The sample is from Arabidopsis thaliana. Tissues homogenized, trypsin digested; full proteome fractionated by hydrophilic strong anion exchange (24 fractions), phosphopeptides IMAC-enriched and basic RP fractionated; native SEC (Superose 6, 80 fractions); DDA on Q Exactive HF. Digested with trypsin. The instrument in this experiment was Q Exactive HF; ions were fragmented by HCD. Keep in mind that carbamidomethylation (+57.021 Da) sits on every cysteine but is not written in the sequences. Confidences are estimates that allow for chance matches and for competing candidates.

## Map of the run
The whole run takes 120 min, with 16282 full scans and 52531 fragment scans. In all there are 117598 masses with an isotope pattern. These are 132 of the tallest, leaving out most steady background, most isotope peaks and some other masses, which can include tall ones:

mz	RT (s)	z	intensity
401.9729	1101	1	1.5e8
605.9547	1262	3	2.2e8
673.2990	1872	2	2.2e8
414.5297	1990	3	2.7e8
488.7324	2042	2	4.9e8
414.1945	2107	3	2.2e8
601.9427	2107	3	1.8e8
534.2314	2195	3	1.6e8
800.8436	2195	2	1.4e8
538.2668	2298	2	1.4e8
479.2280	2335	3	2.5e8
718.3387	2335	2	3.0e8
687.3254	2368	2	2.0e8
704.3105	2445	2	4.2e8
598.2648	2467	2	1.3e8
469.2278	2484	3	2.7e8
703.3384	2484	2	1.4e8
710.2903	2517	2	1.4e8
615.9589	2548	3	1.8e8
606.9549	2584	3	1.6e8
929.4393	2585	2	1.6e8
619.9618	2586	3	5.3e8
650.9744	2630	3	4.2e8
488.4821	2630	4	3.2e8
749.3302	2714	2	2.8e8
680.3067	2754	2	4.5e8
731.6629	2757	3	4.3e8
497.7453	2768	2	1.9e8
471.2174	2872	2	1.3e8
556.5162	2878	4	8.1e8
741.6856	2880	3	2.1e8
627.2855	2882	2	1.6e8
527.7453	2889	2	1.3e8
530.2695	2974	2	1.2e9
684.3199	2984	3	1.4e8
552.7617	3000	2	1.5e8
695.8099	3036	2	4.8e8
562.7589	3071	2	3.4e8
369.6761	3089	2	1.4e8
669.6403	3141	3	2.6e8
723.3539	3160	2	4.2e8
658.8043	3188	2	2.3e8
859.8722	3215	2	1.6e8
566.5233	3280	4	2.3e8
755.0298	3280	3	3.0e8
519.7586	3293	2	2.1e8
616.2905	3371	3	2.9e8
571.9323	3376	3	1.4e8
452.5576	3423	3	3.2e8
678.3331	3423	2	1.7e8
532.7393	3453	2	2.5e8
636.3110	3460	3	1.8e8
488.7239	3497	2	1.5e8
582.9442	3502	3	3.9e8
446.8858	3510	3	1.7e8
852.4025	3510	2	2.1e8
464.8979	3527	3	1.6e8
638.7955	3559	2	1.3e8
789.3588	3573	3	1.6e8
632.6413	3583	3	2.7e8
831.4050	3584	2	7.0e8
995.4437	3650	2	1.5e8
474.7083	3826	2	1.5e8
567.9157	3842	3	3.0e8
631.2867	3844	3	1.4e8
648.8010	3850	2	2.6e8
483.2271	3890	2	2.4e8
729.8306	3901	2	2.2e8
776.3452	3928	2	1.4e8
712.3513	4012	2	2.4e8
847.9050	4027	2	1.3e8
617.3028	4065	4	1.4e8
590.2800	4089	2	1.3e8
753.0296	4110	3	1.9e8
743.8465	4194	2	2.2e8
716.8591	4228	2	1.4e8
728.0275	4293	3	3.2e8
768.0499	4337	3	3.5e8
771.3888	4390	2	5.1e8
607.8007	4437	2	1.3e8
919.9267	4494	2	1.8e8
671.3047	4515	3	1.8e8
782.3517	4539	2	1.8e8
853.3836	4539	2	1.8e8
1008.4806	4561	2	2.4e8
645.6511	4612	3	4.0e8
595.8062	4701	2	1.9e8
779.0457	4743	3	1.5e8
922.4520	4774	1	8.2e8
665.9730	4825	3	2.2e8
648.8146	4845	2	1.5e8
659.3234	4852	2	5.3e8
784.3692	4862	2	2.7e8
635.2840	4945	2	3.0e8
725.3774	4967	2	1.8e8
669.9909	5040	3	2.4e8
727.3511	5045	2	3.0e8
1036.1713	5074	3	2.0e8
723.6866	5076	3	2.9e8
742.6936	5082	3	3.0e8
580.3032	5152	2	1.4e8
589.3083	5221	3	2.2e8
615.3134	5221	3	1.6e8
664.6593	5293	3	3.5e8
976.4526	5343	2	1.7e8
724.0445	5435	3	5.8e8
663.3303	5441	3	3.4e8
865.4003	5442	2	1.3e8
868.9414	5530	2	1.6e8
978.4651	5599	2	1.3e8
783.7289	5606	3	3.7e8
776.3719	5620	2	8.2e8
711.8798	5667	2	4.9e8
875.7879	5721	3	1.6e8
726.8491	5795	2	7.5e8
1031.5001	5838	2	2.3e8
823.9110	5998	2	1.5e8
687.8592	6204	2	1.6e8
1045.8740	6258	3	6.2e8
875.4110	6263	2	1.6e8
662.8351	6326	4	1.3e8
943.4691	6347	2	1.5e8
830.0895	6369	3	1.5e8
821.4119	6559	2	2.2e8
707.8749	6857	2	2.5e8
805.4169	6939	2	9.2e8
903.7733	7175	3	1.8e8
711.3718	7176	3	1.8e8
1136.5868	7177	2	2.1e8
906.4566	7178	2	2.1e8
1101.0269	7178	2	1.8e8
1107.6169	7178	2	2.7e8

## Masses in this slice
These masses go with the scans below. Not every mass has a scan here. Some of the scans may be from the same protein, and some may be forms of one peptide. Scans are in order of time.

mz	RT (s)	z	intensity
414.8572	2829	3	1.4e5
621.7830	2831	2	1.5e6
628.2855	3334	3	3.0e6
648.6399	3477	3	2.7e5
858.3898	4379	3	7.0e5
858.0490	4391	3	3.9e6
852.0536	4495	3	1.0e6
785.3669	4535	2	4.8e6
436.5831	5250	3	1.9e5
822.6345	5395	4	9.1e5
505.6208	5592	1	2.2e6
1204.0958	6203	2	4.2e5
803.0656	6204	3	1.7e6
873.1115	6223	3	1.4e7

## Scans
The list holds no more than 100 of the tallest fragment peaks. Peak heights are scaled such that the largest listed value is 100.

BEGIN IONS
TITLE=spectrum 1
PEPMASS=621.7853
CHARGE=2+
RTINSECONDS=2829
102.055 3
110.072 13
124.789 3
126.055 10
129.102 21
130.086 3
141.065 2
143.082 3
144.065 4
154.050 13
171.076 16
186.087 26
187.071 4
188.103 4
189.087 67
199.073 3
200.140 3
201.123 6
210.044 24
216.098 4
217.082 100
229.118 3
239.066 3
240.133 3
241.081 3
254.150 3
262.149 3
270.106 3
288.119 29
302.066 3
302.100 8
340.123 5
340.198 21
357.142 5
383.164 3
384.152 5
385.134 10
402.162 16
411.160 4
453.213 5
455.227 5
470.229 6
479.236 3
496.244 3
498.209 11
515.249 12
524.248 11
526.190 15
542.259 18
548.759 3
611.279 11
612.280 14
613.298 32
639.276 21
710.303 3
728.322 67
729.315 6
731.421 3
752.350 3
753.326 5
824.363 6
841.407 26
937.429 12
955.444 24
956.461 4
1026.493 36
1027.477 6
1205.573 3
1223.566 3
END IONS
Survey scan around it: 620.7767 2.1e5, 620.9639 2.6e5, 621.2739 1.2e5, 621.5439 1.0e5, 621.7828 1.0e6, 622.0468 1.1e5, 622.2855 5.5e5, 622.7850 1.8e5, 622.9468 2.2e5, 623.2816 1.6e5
Identified fragments:
y3	340.198
y4	455.227
y5	542.259
y6	613.298
y7	728.322
y8	841.407
y9	955.444
y10	1026.493
b2	217.082
b3	288.119
b4	402.162
b5	515.249
y5-18	524.248
y7-18	710.303
y9-18	937.429
b2-18	199.073
b3-18	270.106
b4-18	384.152
b4-17	385.134
a2	189.087
AN internal	186.087
DA internal	187.071
LD-28 internal	201.123
LD internal	229.118
SDH internal	340.123
ASDH internal	411.160
SDHL internal	453.213
immonium E	102.055
immonium H	110.072
First choice: SEANLDASDHLA (99%)
Source protein: Nudix hydrolase 3 (NUDT3, Q8L831)

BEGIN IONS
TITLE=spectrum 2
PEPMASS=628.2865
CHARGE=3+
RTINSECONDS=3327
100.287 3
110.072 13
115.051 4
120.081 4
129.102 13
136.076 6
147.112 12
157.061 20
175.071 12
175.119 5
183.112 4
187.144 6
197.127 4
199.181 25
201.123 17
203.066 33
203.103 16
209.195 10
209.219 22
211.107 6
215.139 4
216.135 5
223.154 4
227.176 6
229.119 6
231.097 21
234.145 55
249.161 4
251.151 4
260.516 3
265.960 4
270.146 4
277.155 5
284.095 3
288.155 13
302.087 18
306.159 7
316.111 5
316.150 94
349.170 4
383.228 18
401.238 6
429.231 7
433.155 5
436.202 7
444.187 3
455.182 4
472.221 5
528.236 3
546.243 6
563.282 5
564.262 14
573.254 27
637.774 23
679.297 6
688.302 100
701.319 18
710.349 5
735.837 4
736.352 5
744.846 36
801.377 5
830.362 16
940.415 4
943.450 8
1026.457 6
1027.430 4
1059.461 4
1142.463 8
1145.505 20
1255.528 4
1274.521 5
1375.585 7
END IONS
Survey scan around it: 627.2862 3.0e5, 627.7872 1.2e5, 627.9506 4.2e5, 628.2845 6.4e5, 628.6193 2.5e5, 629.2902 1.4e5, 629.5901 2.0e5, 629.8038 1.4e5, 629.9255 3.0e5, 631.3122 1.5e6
Identified fragments: nothing assigned
First choice: no reliable match

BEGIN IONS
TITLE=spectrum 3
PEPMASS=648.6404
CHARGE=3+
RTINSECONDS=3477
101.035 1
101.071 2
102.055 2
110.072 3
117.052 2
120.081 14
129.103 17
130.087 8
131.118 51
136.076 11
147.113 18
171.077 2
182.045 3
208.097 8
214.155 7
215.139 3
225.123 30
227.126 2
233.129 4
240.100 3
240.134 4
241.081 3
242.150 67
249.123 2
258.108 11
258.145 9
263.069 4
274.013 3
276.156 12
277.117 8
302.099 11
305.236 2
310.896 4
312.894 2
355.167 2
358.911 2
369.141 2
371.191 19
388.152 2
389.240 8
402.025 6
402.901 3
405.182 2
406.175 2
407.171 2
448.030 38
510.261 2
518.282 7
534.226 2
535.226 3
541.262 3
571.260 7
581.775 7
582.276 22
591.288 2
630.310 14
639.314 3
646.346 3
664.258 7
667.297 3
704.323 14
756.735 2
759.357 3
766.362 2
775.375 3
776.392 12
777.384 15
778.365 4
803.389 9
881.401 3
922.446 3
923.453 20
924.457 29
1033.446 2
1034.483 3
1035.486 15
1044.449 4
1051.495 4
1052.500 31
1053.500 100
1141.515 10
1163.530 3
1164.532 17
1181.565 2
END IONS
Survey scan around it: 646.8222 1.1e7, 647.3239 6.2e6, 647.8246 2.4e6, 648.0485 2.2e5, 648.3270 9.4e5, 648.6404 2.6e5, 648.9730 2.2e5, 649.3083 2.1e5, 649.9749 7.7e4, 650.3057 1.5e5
Identified fragments:
y1	147.113
y6	667.297
y7	766.362
y8	881.401
y9	1044.449
y10	1141.515
y10^2	571.260
b2	258.145
b5	541.262
b6	704.323
b7	803.389
b11^2	639.314
y1-18	129.103
y1-17	130.087
b2-18	240.134
b3-18	355.167
b11-18^2	630.310
immonium E	102.055
immonium Y	136.076
First choice: KEDPAYVPYDVNGEYGK (99%)
Source protein: Nudix hydrolase 3 (NUDT3, Q8L831)

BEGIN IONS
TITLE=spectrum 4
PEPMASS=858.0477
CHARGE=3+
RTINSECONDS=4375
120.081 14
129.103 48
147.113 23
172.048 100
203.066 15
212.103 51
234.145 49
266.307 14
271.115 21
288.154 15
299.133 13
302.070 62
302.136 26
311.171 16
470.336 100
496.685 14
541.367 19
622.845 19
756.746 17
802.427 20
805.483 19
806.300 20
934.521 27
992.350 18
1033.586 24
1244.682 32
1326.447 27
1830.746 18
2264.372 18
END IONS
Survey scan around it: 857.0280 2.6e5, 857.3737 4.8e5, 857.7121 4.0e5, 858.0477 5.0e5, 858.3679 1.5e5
Identified fragments:
y1	147.113
y4	470.336
y5	541.367
y7	805.483
y8	934.521
y9	1033.586
y11	1244.682
y11^2	622.845
b6	806.300
b8	992.350
b8^2	496.685
b11	1326.447
y1-18	129.103
SPN internal	299.133
PNV internal	311.171
First choice: RM[Oxidation]EDEEGESCSPNVETYAPLLK picked at isotope +2 (85%); or none of these (15%)
Source protein: Pentatricopeptide repeat-containing protein At3g22670, mitochondrial (At3g22670, Q9LUJ4)

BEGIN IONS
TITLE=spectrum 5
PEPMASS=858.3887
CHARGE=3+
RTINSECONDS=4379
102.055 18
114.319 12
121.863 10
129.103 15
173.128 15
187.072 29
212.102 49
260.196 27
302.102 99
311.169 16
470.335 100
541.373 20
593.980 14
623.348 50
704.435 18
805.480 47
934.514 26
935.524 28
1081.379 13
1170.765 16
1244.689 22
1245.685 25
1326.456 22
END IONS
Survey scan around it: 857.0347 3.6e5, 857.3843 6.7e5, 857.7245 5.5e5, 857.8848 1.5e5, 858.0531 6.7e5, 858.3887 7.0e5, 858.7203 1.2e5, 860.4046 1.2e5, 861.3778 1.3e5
Identified fragments:
y2	260.196
y4	470.335
y5	541.373
y6	704.435
y7	805.480
y8	934.514
y11	1244.689
b11	1326.456
y1-18	129.103
EG internal	187.072
PN internal	212.102
PNV internal	311.169
immonium E	102.055
y8 isotope	935.524
y11 isotope	1245.685
First choice: RM[Oxidation]EDEEGESCSPNVETYAPLLK picked at isotope +3 (90%)
Source protein: Pentatricopeptide repeat-containing protein At3g22670, mitochondrial (At3g22670, Q9LUJ4)

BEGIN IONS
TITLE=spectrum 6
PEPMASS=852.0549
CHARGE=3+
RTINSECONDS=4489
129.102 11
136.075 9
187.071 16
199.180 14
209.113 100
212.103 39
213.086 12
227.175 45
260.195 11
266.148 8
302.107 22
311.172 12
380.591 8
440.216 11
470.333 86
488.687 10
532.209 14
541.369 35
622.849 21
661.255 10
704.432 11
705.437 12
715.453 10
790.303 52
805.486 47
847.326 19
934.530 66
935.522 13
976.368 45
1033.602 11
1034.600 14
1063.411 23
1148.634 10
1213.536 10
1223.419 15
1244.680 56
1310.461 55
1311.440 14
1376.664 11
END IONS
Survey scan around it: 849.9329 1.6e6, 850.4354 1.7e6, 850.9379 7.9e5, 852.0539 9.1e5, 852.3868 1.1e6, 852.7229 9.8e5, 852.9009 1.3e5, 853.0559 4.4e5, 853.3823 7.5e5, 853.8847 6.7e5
Identified fragments:
y2	260.195
y4	470.333
y5	541.369
y6	704.432
y7	805.486
y8	934.530
y9	1033.602
y11	1244.680
y11^2	622.849
b4	532.209
b5	661.255
b6	790.303
b7	847.326
b8	976.368
b8^2	488.687
b9	1063.411
b10	1223.419
b11	1310.461
y1-18	129.102
EG internal	187.071
LL-28 internal	199.180
PN internal	212.103
LL internal	227.175
PNV internal	311.172
PNVE internal	440.216
immonium Y	136.075
y9 isotope	1034.600
First choice: RMEDEEGESCSPNVETYAPLLK (99%)
Source protein: Pentatricopeptide repeat-containing protein At3g22670, mitochondrial (At3g22670, Q9LUJ4)

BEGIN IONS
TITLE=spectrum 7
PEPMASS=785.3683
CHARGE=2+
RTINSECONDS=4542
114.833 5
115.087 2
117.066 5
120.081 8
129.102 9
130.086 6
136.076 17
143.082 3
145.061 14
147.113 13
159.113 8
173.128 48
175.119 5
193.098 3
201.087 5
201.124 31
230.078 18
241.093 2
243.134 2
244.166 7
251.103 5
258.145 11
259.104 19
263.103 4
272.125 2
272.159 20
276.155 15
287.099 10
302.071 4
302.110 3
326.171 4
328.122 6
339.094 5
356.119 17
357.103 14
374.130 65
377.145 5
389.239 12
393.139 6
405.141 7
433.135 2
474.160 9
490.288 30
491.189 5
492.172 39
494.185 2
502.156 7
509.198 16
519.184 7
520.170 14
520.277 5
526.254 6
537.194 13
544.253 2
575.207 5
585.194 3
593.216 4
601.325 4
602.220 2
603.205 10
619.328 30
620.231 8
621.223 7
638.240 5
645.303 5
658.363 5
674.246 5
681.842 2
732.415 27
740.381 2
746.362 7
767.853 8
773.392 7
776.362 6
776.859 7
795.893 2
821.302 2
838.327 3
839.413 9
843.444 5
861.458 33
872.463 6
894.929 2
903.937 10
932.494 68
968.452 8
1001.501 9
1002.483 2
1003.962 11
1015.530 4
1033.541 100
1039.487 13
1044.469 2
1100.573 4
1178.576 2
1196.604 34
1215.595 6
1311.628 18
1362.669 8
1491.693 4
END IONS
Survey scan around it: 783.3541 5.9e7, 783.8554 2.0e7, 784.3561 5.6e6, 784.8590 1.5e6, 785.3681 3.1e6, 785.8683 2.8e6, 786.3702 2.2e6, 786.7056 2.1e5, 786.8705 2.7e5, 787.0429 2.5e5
Identified fragments:
y1	147.113
y2	276.155
y3	389.239
y4	490.288
y5	619.328
y6	732.415
y7	861.458
y8	932.494
y9	1033.541
y10	1196.604
y11	1311.628
b2	145.061
b3	259.104
b4	374.130
b5	537.194
b6	638.240
b8	838.327
y1-18	129.102
y1-17	130.086
y2-18	258.145
y5-18	601.325
y7-18	843.444
y9-18	1015.530
b3-18	241.093
b4-18	356.119
b4-17	357.103
b5-18	519.184
b5-17	520.170
b6-18	620.231
b8-17	821.302
a2	117.066
a5	509.198
prec-18^2	776.362
prec-17^2	776.859
AE internal	201.087
ND internal	230.078
EI internal	243.134
GND internal	287.099
NDY internal	393.139
NDYT internal	494.185
immonium Y	136.076
First choice: SGNDYTAEIETLEK (99%)
Source protein: Lysine-specific histone demethylase 1 homolog 3 (LDL3, F4JLS1)

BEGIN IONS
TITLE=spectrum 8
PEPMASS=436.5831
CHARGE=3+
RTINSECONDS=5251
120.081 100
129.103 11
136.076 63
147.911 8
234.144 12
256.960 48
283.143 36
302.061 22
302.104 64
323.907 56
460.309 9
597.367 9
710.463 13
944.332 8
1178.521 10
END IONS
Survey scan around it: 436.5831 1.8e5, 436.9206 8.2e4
Identified fragments:
y2	234.144
y4	460.309
y5	597.367
y6	710.463
y1-18	129.103
a2	283.143
immonium F	120.081
immonium Y	136.076
First choice: FYSSLIHILSK (90%)
Source protein: Pentatricopeptide repeat-containing protein At3g22670, mitochondrial (At3g22670, Q9LUJ4)

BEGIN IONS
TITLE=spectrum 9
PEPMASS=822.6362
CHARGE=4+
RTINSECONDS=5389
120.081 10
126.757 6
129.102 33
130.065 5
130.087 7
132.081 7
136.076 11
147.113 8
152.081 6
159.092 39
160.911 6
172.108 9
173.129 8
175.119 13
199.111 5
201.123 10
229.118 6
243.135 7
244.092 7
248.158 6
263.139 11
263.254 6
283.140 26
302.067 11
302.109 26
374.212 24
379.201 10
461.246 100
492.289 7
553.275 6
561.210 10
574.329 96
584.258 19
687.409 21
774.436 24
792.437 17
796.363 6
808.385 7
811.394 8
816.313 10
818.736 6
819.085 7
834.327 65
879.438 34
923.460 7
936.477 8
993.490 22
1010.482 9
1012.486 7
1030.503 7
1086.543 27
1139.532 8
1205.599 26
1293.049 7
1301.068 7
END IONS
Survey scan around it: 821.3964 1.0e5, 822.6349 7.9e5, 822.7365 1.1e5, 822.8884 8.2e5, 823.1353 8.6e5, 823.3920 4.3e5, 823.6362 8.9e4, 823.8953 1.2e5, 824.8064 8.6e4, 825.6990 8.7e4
Identified fragments:
y1	175.119
y3	374.212
y4	461.246
y5	574.329
y6	687.409
y7	774.436
y12	1205.599
y18^2	879.438
y20^2	993.490
y21^2	1086.543
y24^3	818.736
b5	561.210
b7	834.327
b25^2	1301.068
y10-17	1030.503
b7-18	816.313
IS-28 internal	173.129
IS internal	201.123
DI internal	229.118
AGD internal	244.092
PGQ internal	283.140
immonium W	159.092
First choice: SDDKDSWPGQWDISSAGHISAGDTSLLSAQR (90%)
Source protein: Nudix hydrolase 3 (NUDT3, Q8L831)

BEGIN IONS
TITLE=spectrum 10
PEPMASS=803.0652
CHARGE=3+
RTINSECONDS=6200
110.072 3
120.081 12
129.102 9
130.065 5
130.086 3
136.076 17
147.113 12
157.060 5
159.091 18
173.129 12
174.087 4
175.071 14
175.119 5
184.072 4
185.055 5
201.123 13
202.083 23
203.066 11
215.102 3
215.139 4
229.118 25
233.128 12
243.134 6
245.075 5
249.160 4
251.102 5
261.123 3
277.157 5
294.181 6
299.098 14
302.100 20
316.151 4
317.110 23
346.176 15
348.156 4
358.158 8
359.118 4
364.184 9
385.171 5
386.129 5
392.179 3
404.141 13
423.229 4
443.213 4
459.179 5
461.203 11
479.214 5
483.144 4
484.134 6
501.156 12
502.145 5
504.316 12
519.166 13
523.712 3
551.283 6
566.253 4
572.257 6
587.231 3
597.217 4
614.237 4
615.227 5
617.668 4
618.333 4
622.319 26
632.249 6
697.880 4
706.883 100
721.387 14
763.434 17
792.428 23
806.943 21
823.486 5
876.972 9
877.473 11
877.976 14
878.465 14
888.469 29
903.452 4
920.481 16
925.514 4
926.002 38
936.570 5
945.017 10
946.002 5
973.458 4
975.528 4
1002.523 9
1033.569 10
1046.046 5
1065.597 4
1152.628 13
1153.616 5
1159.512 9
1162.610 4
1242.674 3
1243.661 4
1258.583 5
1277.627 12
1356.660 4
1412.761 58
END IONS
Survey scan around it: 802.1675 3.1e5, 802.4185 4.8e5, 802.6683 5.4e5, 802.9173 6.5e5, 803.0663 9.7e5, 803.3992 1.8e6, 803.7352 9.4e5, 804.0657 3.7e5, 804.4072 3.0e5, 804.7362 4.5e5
Identified fragments:
y1	147.113
y4	504.316
y6	823.486
y7	936.570
y8	1065.597
y9	1152.628
y11	1412.761
y11^2	706.883
y12^2	763.434
y13^2	806.943
y14^2	888.469
y15^2	945.017
y16^2	1002.523
y17^2	1046.046
b2	203.066
b3	317.110
b4	404.141
b5	519.166
b6	632.249
y1-18	129.102
y1-17	130.086
y11-18^2	697.880
b2-18	185.055
b3-18	299.098
b4-18	386.129
b5-18	501.156
b5-17	502.145
b6-18	614.237
b6-17	615.227
a2	175.071
SI-28 internal	173.129
SN-28 internal	174.087
SN-18 internal	184.072
SI internal	201.123
SN internal	202.083
EI-28 internal	215.139
DL internal	229.118
PY-28 internal	233.128
EI internal	243.134
LY-28 internal	249.160
YS internal	251.102
PY internal	261.123
LY internal	277.157
SDL internal	316.151
LYS-18 internal	346.176
PYS internal	348.156
LYS internal	364.184
DLY internal	392.179
SDLY internal	479.214
immonium F	120.081
immonium Y	136.076
First choice: DSNSDLYSIPYSEIYRPFLK (98%)
Source protein: Nudix hydrolase 3 (NUDT3, Q8L831)

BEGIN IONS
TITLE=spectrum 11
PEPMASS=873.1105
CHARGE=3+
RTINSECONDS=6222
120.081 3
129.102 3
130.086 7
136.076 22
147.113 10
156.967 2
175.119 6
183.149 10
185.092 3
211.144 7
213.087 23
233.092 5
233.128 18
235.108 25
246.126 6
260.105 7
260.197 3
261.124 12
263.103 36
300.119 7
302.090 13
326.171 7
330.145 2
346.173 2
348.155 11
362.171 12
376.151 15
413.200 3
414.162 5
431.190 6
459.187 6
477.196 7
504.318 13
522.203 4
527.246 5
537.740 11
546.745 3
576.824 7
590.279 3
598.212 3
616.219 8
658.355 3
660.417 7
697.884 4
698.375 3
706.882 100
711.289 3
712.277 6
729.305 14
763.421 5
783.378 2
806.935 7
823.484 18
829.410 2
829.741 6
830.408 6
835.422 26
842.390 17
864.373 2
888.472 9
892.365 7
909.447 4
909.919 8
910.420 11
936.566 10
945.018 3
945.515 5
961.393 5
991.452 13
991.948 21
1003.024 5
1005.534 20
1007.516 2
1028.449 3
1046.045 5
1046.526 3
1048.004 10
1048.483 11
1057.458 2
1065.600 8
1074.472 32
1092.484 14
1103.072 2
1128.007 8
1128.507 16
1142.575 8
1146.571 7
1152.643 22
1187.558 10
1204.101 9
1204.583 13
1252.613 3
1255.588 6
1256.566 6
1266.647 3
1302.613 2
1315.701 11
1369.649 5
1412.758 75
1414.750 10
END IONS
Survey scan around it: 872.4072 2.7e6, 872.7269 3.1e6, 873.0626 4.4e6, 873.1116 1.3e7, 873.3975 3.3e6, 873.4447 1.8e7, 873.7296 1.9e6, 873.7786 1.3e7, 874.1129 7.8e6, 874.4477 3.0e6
Compared with scan 10, this peptide measures about 210.14 Da heavier. The peaks in common include that scan's y9, y11, y11^2, y12^2, y13^2, y14^2, y15^2 and y17^2. Moved by the same mass: scan 10's b2 to 413.200 (b4 here), b3 to 527.246 (b5 here), b5 to 729.305 (b7 here), b6 to 842.390 (b8 here).
Identified fragments:
y1	147.113
y2	260.197
y4	504.318
y5	660.417
y6	823.484
y7	936.566
y8	1065.600
y9	1152.643
y9^2	576.824
y10	1315.701
y10^2	658.355
y11	1412.758
y11^2	706.882
y12^2	763.421
y13^2	806.935
y14^2	888.472
y15^2	945.018
y17^2	1046.045
y18^2	1103.072
y19^2	1146.571
y20^2	1204.101
y21^2	1252.613
b2	211.144
b3	326.171
b4	413.200
b5	527.246
b7	729.305
b8	842.390
b10	1092.484
b12	1302.613
y1-18	129.102
y1-17	130.086
y11-18^2	697.884
y11-17^2	698.375
b7-18	711.289
b7-17	712.277
b10-18	1074.472
b11-18	1187.558
a2	183.149
PD-28 internal	185.092
PD internal	213.087
PY-28 internal	233.128
PY internal	261.124
PDS internal	300.119
PYS-18 internal	330.145
PYS internal	348.155
PDSN internal	414.162
PYSE internal	477.196
PYSEI internal	590.279
PDSNSD internal	616.219
immonium F	120.081
immonium Y	136.076
y15^2 isotope	945.515
First choice: LPDSNSDLYSIPYSEIYRPFLK (99%)
Source protein: Nudix hydrolase 3 (NUDT3, Q8L831)

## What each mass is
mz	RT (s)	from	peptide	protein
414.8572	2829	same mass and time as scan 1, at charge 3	SEANLDASDHLA	NUDT3
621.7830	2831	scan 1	SEANLDASDHLA	NUDT3
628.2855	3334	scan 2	no label	-
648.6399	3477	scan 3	KEDPAYVPYDVNGEYGK	NUDT3
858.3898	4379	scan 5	RM[Oxidation]EDEEGESCSPNVETYAPLLK picked at isotope +3	At3g22670
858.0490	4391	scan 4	RM[Oxidation]EDEEGESCSPNVETYAPLLK picked at isotope +2	At3g22670
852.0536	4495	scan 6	RMEDEEGESCSPNVETYAPLLK	At3g22670
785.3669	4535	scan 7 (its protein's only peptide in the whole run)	SGNDYTAEIETLEK	LDL3 (rests on one peptide)
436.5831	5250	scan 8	FYSSLIHILSK	At3g22670
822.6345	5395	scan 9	SDDKDSWPGQWDISSAGHISAGDTSLLSAQR	NUDT3
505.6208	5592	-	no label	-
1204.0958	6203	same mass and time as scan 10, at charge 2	DSNSDLYSIPYSEIYRPFLK	NUDT3
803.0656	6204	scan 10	DSNSDLYSIPYSEIYRPFLK	NUDT3
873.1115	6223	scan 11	LPDSNSDLYSIPYSEIYRPFLK	NUDT3

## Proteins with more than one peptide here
- Scans 1, 3, 9, 10 and 11: 5 peptides of Nudix hydrolase 3 (NUDT3, Q8L831). These scans cover residues 53-83, 161-177, 362-373 and 379-400 of its 772 residues.
- Scans 4, 5, 6 and 8: 2 peptides of Pentatricopeptide repeat-containing protein At3g22670, mitochondrial (At3g22670, Q9LUJ4). These scans cover residues 380-390 and 438-459 of its 562 residues.